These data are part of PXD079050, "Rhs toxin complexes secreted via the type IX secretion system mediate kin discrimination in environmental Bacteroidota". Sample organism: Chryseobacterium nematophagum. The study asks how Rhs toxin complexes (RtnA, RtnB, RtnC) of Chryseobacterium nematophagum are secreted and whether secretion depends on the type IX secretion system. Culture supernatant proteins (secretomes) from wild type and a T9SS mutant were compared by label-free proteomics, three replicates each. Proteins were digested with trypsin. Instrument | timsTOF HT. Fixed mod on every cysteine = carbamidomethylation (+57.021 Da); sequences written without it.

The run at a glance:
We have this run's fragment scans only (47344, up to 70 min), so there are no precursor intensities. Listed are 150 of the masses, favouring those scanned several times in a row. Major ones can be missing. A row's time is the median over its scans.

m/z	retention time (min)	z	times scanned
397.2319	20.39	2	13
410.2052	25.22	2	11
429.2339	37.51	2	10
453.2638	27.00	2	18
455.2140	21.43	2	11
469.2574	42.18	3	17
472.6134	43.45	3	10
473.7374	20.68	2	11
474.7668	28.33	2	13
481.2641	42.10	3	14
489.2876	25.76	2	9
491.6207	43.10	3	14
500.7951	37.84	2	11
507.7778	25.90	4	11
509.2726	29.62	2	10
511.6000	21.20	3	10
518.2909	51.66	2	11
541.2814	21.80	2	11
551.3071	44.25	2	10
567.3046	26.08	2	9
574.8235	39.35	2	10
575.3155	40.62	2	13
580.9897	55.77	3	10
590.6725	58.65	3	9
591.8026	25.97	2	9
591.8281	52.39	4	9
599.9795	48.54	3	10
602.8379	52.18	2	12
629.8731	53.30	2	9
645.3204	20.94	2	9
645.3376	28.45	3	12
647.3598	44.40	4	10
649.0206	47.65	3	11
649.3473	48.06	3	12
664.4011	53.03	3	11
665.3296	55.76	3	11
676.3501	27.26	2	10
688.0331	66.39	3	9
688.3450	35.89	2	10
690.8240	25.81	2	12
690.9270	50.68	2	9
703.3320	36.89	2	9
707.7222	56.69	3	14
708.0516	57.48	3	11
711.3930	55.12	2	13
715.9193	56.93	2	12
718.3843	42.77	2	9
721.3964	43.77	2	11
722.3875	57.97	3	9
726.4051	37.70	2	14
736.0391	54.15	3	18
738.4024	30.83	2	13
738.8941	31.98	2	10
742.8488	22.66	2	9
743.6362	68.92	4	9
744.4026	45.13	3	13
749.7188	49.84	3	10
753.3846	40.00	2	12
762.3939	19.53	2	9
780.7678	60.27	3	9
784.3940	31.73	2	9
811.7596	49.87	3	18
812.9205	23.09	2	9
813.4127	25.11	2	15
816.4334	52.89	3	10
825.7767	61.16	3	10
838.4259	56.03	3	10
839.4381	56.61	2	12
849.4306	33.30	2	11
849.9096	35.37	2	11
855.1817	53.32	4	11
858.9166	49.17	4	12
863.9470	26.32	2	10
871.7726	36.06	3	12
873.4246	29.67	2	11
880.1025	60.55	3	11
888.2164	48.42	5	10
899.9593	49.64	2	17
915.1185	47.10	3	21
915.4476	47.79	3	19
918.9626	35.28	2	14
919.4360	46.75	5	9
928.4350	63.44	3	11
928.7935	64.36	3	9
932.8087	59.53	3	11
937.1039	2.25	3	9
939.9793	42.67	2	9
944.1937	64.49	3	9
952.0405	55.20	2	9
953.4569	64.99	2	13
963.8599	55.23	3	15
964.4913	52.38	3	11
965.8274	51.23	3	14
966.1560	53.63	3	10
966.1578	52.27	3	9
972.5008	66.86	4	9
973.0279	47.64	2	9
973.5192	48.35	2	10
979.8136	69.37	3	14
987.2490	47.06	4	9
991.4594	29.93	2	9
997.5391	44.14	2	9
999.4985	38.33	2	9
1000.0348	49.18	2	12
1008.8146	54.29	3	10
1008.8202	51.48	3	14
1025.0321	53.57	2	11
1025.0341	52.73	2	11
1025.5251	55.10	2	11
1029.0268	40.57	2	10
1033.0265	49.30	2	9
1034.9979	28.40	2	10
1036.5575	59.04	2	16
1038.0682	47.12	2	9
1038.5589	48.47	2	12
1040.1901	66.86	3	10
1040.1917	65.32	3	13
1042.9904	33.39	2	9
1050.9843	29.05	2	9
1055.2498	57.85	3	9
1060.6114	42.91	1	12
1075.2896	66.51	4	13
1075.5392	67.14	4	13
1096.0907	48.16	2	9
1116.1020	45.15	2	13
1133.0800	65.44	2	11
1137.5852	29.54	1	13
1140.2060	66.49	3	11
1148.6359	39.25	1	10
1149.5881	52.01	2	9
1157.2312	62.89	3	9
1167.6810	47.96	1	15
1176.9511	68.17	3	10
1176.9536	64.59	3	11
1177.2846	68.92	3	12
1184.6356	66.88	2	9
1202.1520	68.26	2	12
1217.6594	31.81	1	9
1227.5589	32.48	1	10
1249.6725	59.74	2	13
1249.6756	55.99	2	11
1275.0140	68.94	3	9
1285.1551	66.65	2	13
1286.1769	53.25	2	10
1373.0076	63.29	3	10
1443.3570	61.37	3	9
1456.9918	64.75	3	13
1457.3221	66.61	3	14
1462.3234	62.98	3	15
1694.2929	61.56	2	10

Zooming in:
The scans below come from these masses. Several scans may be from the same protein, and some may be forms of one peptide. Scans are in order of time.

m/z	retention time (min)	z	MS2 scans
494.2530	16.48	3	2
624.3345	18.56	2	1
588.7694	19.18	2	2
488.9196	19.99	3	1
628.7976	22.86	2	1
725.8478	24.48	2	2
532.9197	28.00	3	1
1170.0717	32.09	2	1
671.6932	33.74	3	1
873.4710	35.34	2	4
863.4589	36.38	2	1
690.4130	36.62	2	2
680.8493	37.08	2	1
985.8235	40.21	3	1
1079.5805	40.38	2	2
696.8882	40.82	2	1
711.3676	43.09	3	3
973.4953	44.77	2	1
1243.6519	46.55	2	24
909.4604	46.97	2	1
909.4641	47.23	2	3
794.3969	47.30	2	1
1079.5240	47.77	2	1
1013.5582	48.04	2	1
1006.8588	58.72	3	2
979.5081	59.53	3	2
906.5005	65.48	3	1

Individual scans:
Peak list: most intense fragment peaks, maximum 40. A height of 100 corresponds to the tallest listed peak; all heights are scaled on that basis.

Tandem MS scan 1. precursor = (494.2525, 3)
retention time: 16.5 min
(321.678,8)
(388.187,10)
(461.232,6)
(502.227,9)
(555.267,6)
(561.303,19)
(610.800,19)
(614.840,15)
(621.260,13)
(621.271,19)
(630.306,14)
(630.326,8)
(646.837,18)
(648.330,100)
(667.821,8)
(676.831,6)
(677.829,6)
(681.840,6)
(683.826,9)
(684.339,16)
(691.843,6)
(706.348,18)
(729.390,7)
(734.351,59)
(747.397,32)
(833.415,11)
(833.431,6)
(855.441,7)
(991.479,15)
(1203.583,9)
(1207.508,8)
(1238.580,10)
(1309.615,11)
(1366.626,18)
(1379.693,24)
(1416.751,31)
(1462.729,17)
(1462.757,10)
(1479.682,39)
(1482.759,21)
Interpretation: TSM[Oxidation]REIVSGKDNK [99%]
Fragment annotation: 561.30 -> y5, 610.80 -> b11²⁺, 621.27 -> b5, 630.33 -> y6-H2O, 646.84 -> y11²⁺, 648.33 -> y6, 667.82 -> b12²⁺, 681.84 -> y12-NH3²⁺, 729.39 -> y7-H2O, 734.35 -> b6, 747.40 -> y7, 833.42 -> b7, 1203.58 -> b11-NH3, 1379.69 -> y12

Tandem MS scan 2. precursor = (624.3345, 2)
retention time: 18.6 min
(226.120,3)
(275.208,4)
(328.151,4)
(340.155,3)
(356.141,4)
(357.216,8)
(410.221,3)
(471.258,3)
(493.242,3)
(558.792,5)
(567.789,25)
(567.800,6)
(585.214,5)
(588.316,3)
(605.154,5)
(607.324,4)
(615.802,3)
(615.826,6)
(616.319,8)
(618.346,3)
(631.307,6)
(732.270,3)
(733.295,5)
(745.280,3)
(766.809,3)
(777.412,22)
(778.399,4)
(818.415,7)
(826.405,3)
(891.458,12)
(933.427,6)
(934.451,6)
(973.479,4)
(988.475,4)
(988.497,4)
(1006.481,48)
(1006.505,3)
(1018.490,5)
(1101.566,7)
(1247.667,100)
Interpretation: LKDNPEEFKK [99%]
Fragment annotation: 275.21 -> y2, 357.22 -> b3, 471.26 -> b4, 558.79 -> y9-H2O²⁺, 567.79 -> y9²⁺, 615.83 -> p-NH3²⁺, 631.31 -> int. PEEFK, 777.41 -> y6, 826.41 -> b7, 891.46 -> y7, 973.48 -> b8, 988.48 -> y8-H2O, 1006.48 -> y8, 1101.57 -> b9, 1247.67 -> p

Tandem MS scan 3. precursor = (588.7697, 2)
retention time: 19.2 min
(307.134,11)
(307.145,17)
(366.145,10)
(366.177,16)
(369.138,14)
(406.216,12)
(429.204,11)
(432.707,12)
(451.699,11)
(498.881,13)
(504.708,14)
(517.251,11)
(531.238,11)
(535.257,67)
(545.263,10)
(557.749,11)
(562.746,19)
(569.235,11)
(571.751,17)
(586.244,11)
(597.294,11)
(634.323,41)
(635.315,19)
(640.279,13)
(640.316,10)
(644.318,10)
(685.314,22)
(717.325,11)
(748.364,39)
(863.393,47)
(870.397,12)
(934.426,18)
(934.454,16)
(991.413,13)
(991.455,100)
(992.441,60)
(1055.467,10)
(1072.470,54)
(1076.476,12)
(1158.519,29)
Interpretation: NAGADNVEVCK [99%]
Fragment annotation: 307.15 -> y2, 366.18 -> y6-NH3²⁺, 406.22 -> y3, 517.25 -> y4-H2O, 535.26 -> y4, 634.32 -> y5, 748.36 -> y6, 863.39 -> y7, 870.40 -> b9, 934.43 -> y8, 991.46 -> y9

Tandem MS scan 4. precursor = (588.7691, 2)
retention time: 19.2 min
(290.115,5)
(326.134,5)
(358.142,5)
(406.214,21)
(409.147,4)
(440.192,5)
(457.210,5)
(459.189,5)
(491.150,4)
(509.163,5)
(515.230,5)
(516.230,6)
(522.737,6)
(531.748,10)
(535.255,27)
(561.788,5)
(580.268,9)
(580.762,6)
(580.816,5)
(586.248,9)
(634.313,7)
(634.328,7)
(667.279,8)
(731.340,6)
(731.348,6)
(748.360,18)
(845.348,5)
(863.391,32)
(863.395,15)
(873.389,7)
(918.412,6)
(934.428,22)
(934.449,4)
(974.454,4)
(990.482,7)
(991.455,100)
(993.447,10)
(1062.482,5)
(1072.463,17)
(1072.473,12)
The same precursor as scan 3 and at about the same time. The peaks in common include scan 3's y3, y4, y5, y6, y7, y8 and y9.
Interpretation: NAGADNVEVCK [99%]
Fragment annotation: 290.12 -> y2-NH3, 406.21 -> y3, 522.74 -> y10-H2O²⁺, 531.75 -> y10²⁺, 535.26 -> y4, 634.33 -> y5, 731.34 -> y6-NH3, 748.36 -> y6, 863.39 -> y7, 934.43 -> y8, 991.46 -> y9, 1062.48 -> y10

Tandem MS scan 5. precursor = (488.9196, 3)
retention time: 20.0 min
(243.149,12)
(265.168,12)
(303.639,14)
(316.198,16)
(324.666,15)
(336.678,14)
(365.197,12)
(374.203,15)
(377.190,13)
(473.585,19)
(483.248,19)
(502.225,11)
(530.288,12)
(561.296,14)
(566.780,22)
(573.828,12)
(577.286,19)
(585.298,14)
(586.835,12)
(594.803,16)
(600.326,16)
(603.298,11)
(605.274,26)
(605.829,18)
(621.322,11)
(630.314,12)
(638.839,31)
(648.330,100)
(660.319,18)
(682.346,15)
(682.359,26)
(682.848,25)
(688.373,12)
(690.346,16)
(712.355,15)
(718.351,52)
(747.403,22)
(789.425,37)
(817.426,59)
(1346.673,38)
Relative to scan 1, this peptide measures about 16.00 Da lighter. Shared peaks include that scan's y5, y6 and y7. Shifted by that mass, divided by the ion's charge: that scan's b5 to 605.27, b6 to 718.35, b7 to 817.43, y11²⁺ to 638.84.
Interpretation: TSMREIVSGKDNK [99%]
Fragment annotation: 324.67 -> y6²⁺, 365.20 -> y7-H2O²⁺, 374.20 -> y7²⁺, 483.25 -> p-NH3³⁺, 561.30 -> y5, 605.27 -> b5, 630.31 -> y6-H2O, 638.84 -> y11²⁺, 648.33 -> y6, 682.36 -> y12²⁺, 718.35 -> b6, 747.40 -> y7, 789.43 -> a7, 817.43 -> b7, 1346.67 -> y12-NH3

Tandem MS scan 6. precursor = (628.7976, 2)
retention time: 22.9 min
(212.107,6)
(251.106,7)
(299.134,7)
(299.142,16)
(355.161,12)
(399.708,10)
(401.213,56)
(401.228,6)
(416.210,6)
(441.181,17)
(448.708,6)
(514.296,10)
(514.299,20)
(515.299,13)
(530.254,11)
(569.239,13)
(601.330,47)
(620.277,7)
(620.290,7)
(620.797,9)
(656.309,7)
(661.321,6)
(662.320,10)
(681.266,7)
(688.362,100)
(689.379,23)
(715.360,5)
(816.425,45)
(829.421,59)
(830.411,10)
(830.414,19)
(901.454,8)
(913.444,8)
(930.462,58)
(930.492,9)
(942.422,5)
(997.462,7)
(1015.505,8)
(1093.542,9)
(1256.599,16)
Interpretation: YYNQSSIPER [99%]
Fragment annotation: 299.14 -> a2, 399.71 -> y7-H2O²⁺, 401.21 -> y3, 441.18 -> b3, 514.30 -> y4, 515.30 -> y4+i, 569.24 -> b4, 601.33 -> y5, 620.29 -> p-NH3²⁺, 620.80 -> p-NH3²⁺+i, 688.36 -> y6, 816.43 -> y7, 913.44 -> y8-NH3, 930.46 -> y8, 1093.54 -> y9, 1256.60 -> p

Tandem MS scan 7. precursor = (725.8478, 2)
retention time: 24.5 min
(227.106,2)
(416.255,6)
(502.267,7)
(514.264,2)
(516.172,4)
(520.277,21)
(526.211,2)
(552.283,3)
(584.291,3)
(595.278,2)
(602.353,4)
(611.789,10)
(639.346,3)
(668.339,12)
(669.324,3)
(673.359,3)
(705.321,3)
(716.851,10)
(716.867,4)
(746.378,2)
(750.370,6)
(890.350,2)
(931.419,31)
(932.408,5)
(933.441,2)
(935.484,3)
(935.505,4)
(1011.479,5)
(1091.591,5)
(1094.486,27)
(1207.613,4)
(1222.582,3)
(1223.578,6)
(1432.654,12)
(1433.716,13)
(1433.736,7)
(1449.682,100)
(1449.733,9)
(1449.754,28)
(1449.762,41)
Interpretation: DLKYPECEPATK [99%]
Fragment annotation: 416.26 -> y4, 502.27 -> b4-H2O, 520.28 -> b4, 611.79 -> y10²⁺, 668.34 -> y11²⁺, 705.32 -> y6, 716.85 -> p-H2O²⁺, 746.38 -> b6, 931.42 -> y8, 1094.49 -> y9, 1222.58 -> y10

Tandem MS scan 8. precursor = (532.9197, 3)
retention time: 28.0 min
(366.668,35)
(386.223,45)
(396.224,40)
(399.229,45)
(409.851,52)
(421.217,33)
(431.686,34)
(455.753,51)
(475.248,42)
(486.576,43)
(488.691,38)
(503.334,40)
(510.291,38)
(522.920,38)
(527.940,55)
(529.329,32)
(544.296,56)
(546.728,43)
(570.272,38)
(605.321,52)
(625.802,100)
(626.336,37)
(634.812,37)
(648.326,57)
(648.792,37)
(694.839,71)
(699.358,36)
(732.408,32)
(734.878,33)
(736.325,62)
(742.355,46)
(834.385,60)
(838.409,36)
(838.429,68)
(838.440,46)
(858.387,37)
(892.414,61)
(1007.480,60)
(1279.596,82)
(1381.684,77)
Interpretation: GSADDKGQFFM[Oxidation]HLK [60%]
Fragment annotation: 544.30 -> y4, 838.43 -> y6, 1381.68 -> y11

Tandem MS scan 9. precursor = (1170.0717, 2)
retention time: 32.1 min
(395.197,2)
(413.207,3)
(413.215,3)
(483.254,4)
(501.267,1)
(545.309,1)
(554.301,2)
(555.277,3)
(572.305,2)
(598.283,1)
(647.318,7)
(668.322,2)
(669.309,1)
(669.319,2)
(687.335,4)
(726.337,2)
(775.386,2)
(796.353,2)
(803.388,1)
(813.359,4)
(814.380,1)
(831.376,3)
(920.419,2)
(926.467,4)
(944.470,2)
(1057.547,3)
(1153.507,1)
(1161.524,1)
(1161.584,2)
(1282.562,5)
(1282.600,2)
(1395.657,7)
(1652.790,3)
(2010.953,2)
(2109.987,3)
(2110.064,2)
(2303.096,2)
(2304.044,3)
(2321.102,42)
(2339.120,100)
Interpretation: QTVTAADGSIIETNYQYAHEK [99%]
Fragment annotation: 395.20 -> y3-H2O, 413.21 -> b4-NH3, 413.22 -> y3, 483.25 -> b5-H2O, 501.27 -> b5, 554.30 -> b6-H2O, 555.28 -> b6-NH3, 572.31 -> b6, 647.32 -> y5, 669.32 -> b7-H2O, 687.34 -> b7, 726.34 -> b8-H2O, 775.39 -> y6, 803.39 -> a9, 813.36 -> b9-H2O, 831.38 -> b9, 920.42 -> y7-H2O, 926.47 -> b10-H2O, 944.47 -> b10, 1057.55 -> b11, 1153.51 -> y9, 1282.56 -> y10, 1395.66 -> y11, 1652.79 -> y14, 2010.95 -> y18, 2109.99 -> y19, 2339.12 -> p

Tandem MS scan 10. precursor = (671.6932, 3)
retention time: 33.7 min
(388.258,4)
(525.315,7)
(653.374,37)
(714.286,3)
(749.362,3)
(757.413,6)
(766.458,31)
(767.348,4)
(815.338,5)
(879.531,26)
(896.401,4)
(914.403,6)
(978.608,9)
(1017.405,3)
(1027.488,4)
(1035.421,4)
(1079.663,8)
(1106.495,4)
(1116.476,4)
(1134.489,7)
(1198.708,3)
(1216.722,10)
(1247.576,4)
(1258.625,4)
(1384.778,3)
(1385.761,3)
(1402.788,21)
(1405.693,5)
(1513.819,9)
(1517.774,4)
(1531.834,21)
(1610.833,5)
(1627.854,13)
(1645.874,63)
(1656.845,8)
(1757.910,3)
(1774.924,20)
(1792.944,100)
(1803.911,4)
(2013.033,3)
Interpretation: unassigned

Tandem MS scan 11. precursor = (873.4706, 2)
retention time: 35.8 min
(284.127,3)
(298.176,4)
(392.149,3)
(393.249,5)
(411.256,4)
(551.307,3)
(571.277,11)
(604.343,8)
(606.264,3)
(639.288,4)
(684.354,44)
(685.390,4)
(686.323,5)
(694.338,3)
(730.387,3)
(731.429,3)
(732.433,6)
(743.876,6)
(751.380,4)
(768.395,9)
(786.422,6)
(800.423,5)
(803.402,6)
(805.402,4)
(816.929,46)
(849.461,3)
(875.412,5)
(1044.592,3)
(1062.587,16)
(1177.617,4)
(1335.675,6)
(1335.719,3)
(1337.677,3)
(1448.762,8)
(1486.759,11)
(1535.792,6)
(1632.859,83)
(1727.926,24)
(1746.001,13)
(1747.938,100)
Interpretation: IPSISADPAYKDEVLK [99%]
Fragment annotation: 298.18 -> b3, 393.25 -> b4-H2O, 411.26 -> b4, 684.35 -> b7, 694.34 -> b13²⁺, 731.43 -> y6, 743.88 -> b14²⁺, 768.40 -> y14²⁺, 800.42 -> b15²⁺, 816.93 -> y15²⁺, 1044.59 -> y9-H2O, 1062.59 -> y9, 1177.62 -> y10, 1335.68 -> y12, 1448.76 -> y13, 1486.76 -> b14, 1535.79 -> y14, 1632.86 -> y15

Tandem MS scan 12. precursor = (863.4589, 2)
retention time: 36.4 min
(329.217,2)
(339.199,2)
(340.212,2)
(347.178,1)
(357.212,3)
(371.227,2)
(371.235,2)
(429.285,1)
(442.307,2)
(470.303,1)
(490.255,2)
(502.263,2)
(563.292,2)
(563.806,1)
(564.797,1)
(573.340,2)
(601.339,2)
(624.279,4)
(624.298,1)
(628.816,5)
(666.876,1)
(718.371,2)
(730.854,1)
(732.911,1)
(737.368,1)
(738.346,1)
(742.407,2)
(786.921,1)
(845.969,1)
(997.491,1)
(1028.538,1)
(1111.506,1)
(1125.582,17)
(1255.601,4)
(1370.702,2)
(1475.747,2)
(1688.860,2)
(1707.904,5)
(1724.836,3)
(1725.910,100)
Interpretation: VGSLIMPYKIESSSSK [90%]
Fragment annotation: 329.22 -> a4, 339.20 -> b4-H2O, 357.21 -> b4, 371.23 -> int. KIE, 470.30 -> b5, 563.29 -> y10²⁺, 573.34 -> a6, 601.34 -> b6, 624.28 -> y6, 628.82 -> y11²⁺, 737.37 -> y7, 1028.54 -> y9, 1125.58 -> y10, 1475.75 -> b14-NH3, 1725.91 -> p

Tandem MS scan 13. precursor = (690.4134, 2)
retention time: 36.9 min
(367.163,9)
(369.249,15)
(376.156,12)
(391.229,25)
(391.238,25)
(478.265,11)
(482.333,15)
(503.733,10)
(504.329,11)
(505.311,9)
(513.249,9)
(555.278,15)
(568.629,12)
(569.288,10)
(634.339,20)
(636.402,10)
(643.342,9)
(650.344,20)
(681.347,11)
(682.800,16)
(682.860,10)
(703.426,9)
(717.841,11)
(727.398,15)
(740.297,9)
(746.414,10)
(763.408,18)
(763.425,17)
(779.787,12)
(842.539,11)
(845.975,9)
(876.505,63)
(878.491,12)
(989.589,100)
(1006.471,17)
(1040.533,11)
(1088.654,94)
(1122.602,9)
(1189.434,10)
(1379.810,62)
Interpretation: YKVIILSSSELK [90%]
Fragment annotation: 391.24 -> b3, 650.34 -> y6, 763.43 -> y7, 876.51 -> y8, 989.59 -> y9, 1088.65 -> y10

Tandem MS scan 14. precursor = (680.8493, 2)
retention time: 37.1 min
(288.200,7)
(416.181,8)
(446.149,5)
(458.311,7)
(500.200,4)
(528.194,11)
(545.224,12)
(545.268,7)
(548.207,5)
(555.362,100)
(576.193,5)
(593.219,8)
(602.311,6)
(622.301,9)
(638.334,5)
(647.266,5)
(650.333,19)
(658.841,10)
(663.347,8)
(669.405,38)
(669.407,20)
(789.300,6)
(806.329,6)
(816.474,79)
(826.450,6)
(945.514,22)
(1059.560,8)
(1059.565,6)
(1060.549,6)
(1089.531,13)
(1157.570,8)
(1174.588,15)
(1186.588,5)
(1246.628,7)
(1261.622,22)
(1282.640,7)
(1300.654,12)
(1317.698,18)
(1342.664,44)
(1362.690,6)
Interpretation: VSDNEFNPGLIR [99%]
Fragment annotation: 288.20 -> y2, 416.18 -> b4, 446.15 -> int. SDNE, 458.31 -> y4, 528.19 -> b5-NH3, 545.22 -> b5, 555.36 -> y5, 622.30 -> y11-H2O²⁺, 669.41 -> y6, 789.30 -> b7-NH3, 806.33 -> b7, 816.47 -> y7, 945.51 -> y8, 1059.56 -> y9, 1157.57 -> y10-NH3, 1174.59 -> y10, 1186.59 -> b11, 1261.62 -> y11

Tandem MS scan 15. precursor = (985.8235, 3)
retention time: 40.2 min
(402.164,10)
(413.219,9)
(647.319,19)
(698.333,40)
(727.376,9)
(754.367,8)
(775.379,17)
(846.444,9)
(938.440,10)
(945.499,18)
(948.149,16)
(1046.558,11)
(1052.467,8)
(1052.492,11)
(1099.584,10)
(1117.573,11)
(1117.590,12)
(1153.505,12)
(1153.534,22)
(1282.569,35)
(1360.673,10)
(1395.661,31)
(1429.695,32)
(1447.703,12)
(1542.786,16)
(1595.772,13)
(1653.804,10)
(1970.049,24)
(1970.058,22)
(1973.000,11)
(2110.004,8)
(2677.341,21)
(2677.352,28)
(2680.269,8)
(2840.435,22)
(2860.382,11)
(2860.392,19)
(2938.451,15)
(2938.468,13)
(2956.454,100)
Compared with scan 9, this peptide measures about 616.32 Da heavier. Recurring here: that scan's y3, y5, y6, y10, y11 and y19. Moved by the same mass: that scan's b5 to 1117.59 (b10 here), b9 to 1447.70 (b14 here).
Interpretation: DYPLKQTVTAADGSIIETNYQYAHEK [99%]
Fragment annotation: 413.22 -> y3, 647.32 -> y5, 698.33 -> y11²⁺, 727.38 -> b6-H2O, 775.38 -> y6, 846.44 -> b7, 938.44 -> y7, 945.50 -> b8, 1046.56 -> b9, 1052.47 -> y8, 1099.58 -> b10-H2O, 1117.59 -> b10, 1153.53 -> y9, 1282.57 -> y10, 1360.67 -> b13, 1395.66 -> y11, 1429.70 -> b14-H2O, 1447.70 -> b14, 1542.79 -> b15-H2O, 1595.77 -> y13, 2110.00 -> y19, 2677.35 -> y24, 2680.27 -> b24, 2840.44 -> y25

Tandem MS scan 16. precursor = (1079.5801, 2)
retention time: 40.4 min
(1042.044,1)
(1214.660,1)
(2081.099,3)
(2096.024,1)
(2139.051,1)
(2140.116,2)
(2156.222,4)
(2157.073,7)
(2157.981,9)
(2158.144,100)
Interpretation: IITNEMNKPISQSIAEIEK [60%]
Fragment annotation: 1214.66 -> y11, 2158.14 -> p

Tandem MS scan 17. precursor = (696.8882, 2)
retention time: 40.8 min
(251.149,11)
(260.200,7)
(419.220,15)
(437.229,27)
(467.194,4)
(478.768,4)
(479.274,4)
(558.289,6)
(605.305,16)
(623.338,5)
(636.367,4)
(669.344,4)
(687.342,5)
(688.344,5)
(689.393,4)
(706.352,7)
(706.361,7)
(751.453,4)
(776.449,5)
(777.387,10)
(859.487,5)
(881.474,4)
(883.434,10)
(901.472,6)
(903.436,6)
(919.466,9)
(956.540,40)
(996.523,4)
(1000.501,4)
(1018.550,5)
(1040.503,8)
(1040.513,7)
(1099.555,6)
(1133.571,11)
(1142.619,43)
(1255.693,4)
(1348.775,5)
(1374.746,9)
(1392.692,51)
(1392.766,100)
Interpretation: HLWPGLNTVDIK [99%]
Fragment annotation: 251.15 -> b2, 260.20 -> y2, 419.22 -> b3-H2O, 437.23 -> b3, 478.77 -> y9²⁺, 479.27 -> y9²⁺+i, 558.29 -> b10-H2O²⁺, 689.39 -> y6, 859.49 -> y8, 901.47 -> b8-H2O, 919.47 -> b8, 956.54 -> y9, 1018.55 -> b9, 1133.57 -> b10, 1142.62 -> y10, 1255.69 -> y11, 1392.77 -> p

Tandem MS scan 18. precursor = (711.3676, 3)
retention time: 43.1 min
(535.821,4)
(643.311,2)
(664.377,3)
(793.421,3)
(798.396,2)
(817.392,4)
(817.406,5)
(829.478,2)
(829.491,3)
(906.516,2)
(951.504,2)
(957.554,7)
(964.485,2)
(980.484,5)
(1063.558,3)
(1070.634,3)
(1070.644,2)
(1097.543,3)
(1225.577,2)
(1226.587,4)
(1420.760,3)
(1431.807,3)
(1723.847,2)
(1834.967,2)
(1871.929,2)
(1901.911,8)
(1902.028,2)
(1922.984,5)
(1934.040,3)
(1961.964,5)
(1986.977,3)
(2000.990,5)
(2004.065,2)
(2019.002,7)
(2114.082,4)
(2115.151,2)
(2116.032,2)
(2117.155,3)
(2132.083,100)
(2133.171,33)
Interpretation: LGGMARPDLADELEKQFNK [90%]
Fragment annotation: 664.38 -> y5, 793.42 -> y6, 798.40 -> b8, 906.52 -> y7, 1097.54 -> b11, 1226.59 -> b12, 1871.93 -> b17, 1961.96 -> y17, 2000.99 -> y18-H2O, 2019.00 -> y18, 2132.08 -> p

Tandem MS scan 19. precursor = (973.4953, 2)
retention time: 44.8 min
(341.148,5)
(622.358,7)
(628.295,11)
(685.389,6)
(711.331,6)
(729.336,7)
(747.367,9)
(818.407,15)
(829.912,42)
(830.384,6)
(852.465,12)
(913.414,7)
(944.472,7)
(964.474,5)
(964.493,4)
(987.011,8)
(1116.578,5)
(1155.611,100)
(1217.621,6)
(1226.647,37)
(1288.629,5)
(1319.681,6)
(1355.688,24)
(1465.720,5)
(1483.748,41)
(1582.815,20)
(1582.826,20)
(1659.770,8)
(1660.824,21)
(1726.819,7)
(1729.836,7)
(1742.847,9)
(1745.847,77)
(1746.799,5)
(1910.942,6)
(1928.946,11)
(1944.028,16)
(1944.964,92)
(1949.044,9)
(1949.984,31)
Interpretation: TVSPNETTTYMVYAIGAK [90%]
Fragment annotation: 341.15 -> int. PNE, 622.36 -> y6, 628.30 -> b6, 711.33 -> b7-H2O, 729.34 -> b7, 829.91 -> y15²⁺, 830.38 -> b8, 852.47 -> y8, 964.47 -> p-H2O²⁺, 1116.58 -> y10, 1217.62 -> y11, 1745.85 -> y16

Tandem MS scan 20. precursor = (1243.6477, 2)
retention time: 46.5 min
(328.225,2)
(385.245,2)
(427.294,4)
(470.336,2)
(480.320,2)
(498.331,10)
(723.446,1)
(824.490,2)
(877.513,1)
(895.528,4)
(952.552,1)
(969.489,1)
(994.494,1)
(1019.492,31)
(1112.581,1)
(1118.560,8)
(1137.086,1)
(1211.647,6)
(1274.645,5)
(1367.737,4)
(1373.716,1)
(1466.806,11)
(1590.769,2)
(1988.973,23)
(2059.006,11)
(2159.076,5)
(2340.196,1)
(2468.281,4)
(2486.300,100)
Interpretation: none found
Some peaks fit a peptide that may have been co-isolated: TLIVAPQTAGCVGVVPM[Oxidation]QCLQVK, 2+, precursor 1243.13. Ions: 328.23 -> b3, 427.29 -> b4, 498.33 -> b5, 824.49 -> b8, 895.53 -> b9, 952.55 -> b10, 1112.58 -> b11, 1211.65 -> b12, 1367.74 -> b14, 1466.81 -> b15, 2059.01 -> y19

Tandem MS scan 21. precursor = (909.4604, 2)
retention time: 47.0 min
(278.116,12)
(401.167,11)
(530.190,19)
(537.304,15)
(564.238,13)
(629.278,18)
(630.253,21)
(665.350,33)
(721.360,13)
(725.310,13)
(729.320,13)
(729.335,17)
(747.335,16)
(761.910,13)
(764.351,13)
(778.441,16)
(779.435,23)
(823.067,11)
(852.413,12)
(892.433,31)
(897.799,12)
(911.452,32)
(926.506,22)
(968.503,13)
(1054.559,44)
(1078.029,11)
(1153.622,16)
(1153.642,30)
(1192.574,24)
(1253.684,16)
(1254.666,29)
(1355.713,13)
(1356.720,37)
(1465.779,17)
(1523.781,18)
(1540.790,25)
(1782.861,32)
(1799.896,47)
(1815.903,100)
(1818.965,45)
Interpretation: NYGQTTVQ[Deamidated]FIQYINK [60%]; or NYGQTTVQFIQ[Deamidated]YINK [20%]
Fragment annotation under the best match: 278.12 -> b2, 537.30 -> y4, 564.24 -> b5, 665.35 -> y5, 747.34 -> b7-NH3, 764.35 -> b7, 778.44 -> y6, 1054.56 -> y8, 1153.62 -> y9, 1254.67 -> y10, 1355.71 -> y11, 1465.78 -> y12-H2O, 1523.78 -> y13-NH3, 1540.79 -> y13

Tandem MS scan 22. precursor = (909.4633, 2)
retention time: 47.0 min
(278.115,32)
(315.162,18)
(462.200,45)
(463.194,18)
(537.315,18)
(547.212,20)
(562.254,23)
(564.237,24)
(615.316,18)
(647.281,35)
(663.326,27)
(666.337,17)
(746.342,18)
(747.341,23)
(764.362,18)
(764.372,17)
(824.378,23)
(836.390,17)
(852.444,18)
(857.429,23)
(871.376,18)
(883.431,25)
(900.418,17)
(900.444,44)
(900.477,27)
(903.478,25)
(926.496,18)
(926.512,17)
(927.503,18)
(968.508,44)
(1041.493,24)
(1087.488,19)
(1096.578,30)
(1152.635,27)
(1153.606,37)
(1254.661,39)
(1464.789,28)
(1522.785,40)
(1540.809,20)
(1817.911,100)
Interpretation: NYGQTTVQFIQ[Deamidated]YINK [55%]; or NYGQTTVQFIQYIN[Deamidated]K [40%]
Fragment annotation under the best match: 278.12 -> b2, 463.19 -> b4, 547.21 -> b5-NH3, 564.24 -> b5, 647.28 -> b6-H2O, 666.34 -> y5, 746.34 -> b7-H2O, 747.34 -> b7-NH3, 764.36 -> b7, 852.44 -> y14²⁺, 900.44 -> p-H2O²⁺, 926.50 -> y7, 927.50 -> y7+i, 1153.61 -> y9, 1254.66 -> y10, 1522.79 -> y13-H2O, 1540.81 -> y13, 1817.91 -> p

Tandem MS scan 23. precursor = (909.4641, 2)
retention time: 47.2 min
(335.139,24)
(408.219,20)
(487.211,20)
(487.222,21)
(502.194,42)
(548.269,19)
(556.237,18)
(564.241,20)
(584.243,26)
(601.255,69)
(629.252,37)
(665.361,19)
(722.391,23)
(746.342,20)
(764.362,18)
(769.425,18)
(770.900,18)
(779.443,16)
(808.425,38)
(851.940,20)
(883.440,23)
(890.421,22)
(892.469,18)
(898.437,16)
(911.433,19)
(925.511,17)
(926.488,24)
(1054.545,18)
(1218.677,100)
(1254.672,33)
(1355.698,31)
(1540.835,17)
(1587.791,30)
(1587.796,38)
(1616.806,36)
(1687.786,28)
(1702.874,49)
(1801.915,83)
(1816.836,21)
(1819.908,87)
Interpretation: NYGQTTVQ[Deamidated]FIQYINK [85%]
Fragment annotation: 335.14 -> b3, 564.24 -> b5, 665.36 -> y5, 746.34 -> b7-H2O, 764.36 -> b7, 770.90 -> y13²⁺, 925.51 -> y7, 1054.55 -> y8, 1254.67 -> y10, 1355.70 -> y11

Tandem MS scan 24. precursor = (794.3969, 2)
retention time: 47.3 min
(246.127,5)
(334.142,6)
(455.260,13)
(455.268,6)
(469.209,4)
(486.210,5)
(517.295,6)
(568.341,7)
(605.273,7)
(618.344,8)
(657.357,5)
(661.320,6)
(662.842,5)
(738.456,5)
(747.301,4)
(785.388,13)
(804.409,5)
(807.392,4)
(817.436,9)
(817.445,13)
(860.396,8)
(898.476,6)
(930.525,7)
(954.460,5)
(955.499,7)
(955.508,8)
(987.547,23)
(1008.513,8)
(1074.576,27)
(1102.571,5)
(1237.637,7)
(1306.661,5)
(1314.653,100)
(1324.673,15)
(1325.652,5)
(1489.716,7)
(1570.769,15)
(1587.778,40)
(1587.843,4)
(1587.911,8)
Interpretation: CLPDFGCGILPNPK [90%]
Fragment annotation: 246.13 -> a2, 455.26 -> y4, 486.21 -> b4, 568.34 -> y5, 738.46 -> y7, 785.39 -> p-H2O²⁺, 898.48 -> y8, 955.50 -> y9, 1102.57 -> y10, 1314.65 -> y12
Probably mixed in: TYSYSGLAQTVVDGK, 2+, precursor 794.90. Ions: 517.30 -> y5, 618.34 -> y6, 817.44 -> y8, 930.53 -> y9, 987.55 -> y10, 1074.58 -> y11, 1237.64 -> y12, 1324.67 -> y13

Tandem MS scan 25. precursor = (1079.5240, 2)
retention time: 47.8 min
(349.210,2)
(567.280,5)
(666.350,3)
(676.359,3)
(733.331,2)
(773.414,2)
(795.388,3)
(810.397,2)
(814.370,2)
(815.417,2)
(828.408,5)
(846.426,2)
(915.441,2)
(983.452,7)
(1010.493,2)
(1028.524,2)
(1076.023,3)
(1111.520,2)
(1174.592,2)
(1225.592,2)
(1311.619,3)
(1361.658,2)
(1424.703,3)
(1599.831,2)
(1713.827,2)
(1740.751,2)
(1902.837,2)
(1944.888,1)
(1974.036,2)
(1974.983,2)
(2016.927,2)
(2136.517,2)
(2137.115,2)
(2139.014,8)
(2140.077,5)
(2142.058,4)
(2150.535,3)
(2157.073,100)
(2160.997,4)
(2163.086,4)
Interpretation: no confident match
Some peaks fit a peptide that may have been co-isolated: TTVTDNTLSLQGMEVSMTTK, 2+, precursor 1079.03. Ions: 349.21 -> y3, 567.28 -> y5, 666.35 -> y6, 795.39 -> y7, 846.43 -> b8, 983.45 -> y9, 1111.52 -> y10, 1174.59 -> b11, 1424.70 -> y13

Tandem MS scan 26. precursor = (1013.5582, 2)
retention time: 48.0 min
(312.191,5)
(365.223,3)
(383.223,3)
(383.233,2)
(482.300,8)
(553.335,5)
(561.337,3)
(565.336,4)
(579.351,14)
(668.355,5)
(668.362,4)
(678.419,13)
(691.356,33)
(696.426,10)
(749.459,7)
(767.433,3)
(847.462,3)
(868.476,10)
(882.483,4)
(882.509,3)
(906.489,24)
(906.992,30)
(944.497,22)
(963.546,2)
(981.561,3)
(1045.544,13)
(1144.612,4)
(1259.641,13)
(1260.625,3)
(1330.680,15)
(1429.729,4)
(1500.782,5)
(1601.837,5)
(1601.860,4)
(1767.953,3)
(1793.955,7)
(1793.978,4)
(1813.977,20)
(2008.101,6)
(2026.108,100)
Interpretation: TIPLTAVADVTPGVPYHFK [99%]
Fragment annotation: 312.19 -> b3, 482.30 -> int. PLTAV, 553.34 -> int. PLTAVA, 579.35 -> b6-H2O, 678.42 -> b7-H2O, 691.36 -> y5, 696.43 -> b7, 749.46 -> b8-H2O, 882.48 -> b9, 906.49 -> y17²⁺, 906.99 -> y17²⁺+i, 944.50 -> y8, 963.55 -> b10-H2O, 981.56 -> b10, 1045.54 -> y9, 1144.61 -> y10, 1259.64 -> y11, 1330.68 -> y12, 1500.78 -> y14, 1601.84 -> y15, 1793.96 -> y17-H2O, 2026.11 -> p

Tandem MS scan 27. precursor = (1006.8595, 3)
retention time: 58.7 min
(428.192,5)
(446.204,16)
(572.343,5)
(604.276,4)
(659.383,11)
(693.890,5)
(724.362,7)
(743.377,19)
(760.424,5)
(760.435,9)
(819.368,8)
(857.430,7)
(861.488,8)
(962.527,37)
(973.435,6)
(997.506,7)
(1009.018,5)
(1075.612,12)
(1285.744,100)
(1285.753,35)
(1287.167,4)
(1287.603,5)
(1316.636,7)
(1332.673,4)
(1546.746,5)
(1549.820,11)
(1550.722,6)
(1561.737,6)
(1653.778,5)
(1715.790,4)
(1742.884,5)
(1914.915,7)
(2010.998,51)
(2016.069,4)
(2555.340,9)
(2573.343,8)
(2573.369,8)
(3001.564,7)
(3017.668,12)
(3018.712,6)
Interpretation: LCATPTVNTFNLNDATPLITTTSNAVLR [90%]
Fragment annotation: 428.19 -> b4-H2O, 446.20 -> b4, 572.34 -> y5, 659.38 -> y6, 693.89 -> y13²⁺, 743.38 -> b7, 760.44 -> y7, 857.43 -> b8, 861.49 -> y8, 962.53 -> y9, 1075.61 -> y10, 1285.74 -> y12, 1287.17 -> y24²⁺, 1332.67 -> b12, 1561.74 -> b14, 1715.79 -> b16-H2O, 2555.34 -> y24-H2O, 2573.37 -> y24

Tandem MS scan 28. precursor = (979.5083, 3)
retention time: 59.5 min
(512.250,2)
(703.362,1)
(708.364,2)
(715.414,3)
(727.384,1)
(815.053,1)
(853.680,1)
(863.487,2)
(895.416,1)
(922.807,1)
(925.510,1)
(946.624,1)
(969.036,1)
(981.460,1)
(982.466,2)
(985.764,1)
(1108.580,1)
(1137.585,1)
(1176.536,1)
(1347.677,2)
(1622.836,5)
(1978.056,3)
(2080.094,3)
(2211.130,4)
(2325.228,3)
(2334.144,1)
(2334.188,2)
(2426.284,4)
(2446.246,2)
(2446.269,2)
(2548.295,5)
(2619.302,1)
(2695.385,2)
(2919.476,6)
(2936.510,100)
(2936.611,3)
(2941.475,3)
Interpretation: GPTGAQTLMTEVKPFQLGSMFAQAGAGLK [90%]
Fragment annotation: 512.25 -> b6, 708.36 -> b8-H2O, 715.41 -> y8, 925.51 -> y18²⁺, 1137.59 -> y12, 1622.84 -> y16, 2080.09 -> y20, 2211.13 -> y21, 2936.51 -> p

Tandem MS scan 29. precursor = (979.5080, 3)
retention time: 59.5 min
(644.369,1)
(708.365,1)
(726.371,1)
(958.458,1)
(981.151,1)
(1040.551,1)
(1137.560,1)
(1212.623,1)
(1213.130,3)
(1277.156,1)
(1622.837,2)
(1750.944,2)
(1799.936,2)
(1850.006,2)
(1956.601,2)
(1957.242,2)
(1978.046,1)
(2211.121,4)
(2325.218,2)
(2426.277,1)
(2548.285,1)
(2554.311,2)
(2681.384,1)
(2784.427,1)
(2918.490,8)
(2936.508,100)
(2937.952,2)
Same precursor as scan 28 and at about the same time. Recurring here: scan 28's y12, y16 and y21.
Interpretation: GPTGAQTLMTEVKPFQLGSMFAQAGAGLK [90%]
Fragment annotation: 644.37 -> y7, 708.37 -> b8-H2O, 726.37 -> b8, 958.46 -> b10, 1040.55 -> y20²⁺, 1137.56 -> y12, 1213.13 -> y23²⁺, 1277.16 -> y24²⁺, 1622.84 -> y16, 1750.94 -> y17, 1799.94 -> b17, 1850.01 -> y18, 2211.12 -> y21, 2681.38 -> y26, 2936.51 -> p

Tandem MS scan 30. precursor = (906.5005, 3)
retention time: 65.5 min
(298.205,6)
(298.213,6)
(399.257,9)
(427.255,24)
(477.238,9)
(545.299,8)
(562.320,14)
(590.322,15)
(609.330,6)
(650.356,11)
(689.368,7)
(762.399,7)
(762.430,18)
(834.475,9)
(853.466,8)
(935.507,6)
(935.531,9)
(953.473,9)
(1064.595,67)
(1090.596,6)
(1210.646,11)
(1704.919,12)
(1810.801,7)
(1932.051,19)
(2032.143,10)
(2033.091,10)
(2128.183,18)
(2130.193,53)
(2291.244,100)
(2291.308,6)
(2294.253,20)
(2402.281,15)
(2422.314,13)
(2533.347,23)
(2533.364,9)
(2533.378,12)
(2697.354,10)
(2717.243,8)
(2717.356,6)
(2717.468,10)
Interpretation: ALLEYPVNLGQVGTELFQTDILRK [90%]
Fragment annotation: 298.21 -> b3, 399.26 -> a4, 427.26 -> b4, 562.32 -> a5, 590.32 -> b5, 1064.60 -> y19²⁺, 1210.65 -> y21²⁺, 1704.92 -> y15, 1932.05 -> y17, 2128.18 -> y19, 2291.24 -> y20, 2402.28 -> y21-H2O, 2533.36 -> y22

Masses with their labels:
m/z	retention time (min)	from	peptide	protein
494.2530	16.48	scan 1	TSM[Oxidation]REIVSGKDNK	Lipocalin-like domain-containing protein (A0A3M7LE70)
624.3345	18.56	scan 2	LKDNPEEFKK	Dipeptidase (A0A3M7L6U5)
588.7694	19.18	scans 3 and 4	NAGADNVEVCK	Dipeptidase (A0A3M7L6U5)
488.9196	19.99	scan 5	TSMREIVSGKDNK	Lipocalin-like domain-containing protein (A0A3M7LE70)
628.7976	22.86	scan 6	YYNQSSIPER	RHS repeat protein (A0A3M7LCD3)
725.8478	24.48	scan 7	DLKYPECEPATK	OmpA family protein (A0A3M7L7G0)
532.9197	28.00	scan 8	GSADDKGQFFM[Oxidation]HLK (uncertain)	Dipeptidase (A0A3M7L6U5), if the peptide is right
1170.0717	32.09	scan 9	QTVTAADGSIIETNYQYAHEK	RHS repeat protein (A0A3M7LCD3)
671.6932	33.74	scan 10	no label	-
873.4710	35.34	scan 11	IPSISADPAYKDEVLK	Dipeptidase (A0A3M7L6U5)
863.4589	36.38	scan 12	VGSLIMPYKIESSSSK	Histidine kinase (A0A3M7L8E5)
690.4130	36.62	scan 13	YKVIILSSSELK	Lipocalin-like domain-containing protein (A0A3M7LE70)
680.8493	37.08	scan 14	VSDNEFNPGLIR	Aldehyde dehydrogenase family protein (A0A3M7L7S5)
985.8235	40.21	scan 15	DYPLKQTVTAADGSIIETNYQYAHEK	RHS repeat protein (A0A3M7LCD3)
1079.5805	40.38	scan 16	IITNEMNKPISQSIAEIEK (uncertain)	Aldehyde dehydrogenase family protein (A0A3M7L7S5), if the peptide is right
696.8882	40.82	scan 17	HLWPGLNTVDIK	Glycosyl hydrolase-like 10 domain-containing protein (A0A3M7L875)
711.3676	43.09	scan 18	LGGMARPDLADELEKQFNK	Aldehyde dehydrogenase family protein (A0A3M7L7S5)
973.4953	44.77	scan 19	TVSPNETTTYMVYAIGAK	Gliding motility-associated C-terminal domain-containing protein (A0A3M7L7L9)
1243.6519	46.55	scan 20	no label	-
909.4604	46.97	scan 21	NYGQTTVQ[Deamidated]FIQYINK (uncertain)	Uncharacterized protein (A0A3M7TH98), if the peptide is right
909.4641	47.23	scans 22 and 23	NYGQTTVQ[Deamidated]FIQYINK	Uncharacterized protein (A0A3M7TH98)
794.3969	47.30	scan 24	CLPDFGCGILPNPK	RHS repeat protein (A0A3M7LCD3)
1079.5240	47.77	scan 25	no label	-
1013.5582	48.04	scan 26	TIPLTAVADVTPGVPYHFK	Gliding motility-associated C-terminal domain-containing protein (A0A3M7L7L9)
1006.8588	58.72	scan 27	LCATPTVNTFNLNDATPLITTTSNAVLR	Gliding motility-associated C-terminal domain-containing protein (A0A3M7L7L9)
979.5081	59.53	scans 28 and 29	GPTGAQTLMTEVKPFQLGSMFAQAGAGLK	OmpA family protein (A0A3M7L7G0)
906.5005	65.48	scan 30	ALLEYPVNLGQVGTELFQTDILRK	RHS repeat protein (A0A3M7LCD3)

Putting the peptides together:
- Scans 1, 5 and 13: 2 peptides of Lipocalin-like domain-containing protein (D1632_09260, A0A3M7LE70). These scans cover residues 37-49 and 117-128 of its 153 residues.
- Scans 2, 3, 4 and 11: 3 peptides of Dipeptidase (D1632_11860, A0A3M7L6U5). These scans cover residues 25-40, 51-61 and 270-279 of its 459 residues. Scan 8 may belong here too.
- Scans 6, 9, 15, 24 and 30: 5 peptides of RHS repeat protein (D1632_08815, A0A3M7LCD3). These scans cover residues 446-459, 638-647, 681-704 and 886-911 of its 1122 residues.
- Scans 7, 28 and 29: 2 peptides of OmpA family protein (D1632_16270, A0A3M7L7G0). These scans cover residues 182-210 and 455-466 of its 483 residues.
- Scans 14 and 18: 2 peptides of Aldehyde dehydrogenase family protein (D1632_17390, A0A3M7L7S5). These scans cover residues 280-298 and 313-324 of its 430 residues. Scan 16 may belong here too.
- Scans 19, 26 and 27: 3 peptides of Gliding motility-associated C-terminal domain-containing protein (D1632_13410, A0A3M7L7L9). These scans cover residues 270-288, 409-436 and 530-547 of its 795 residues.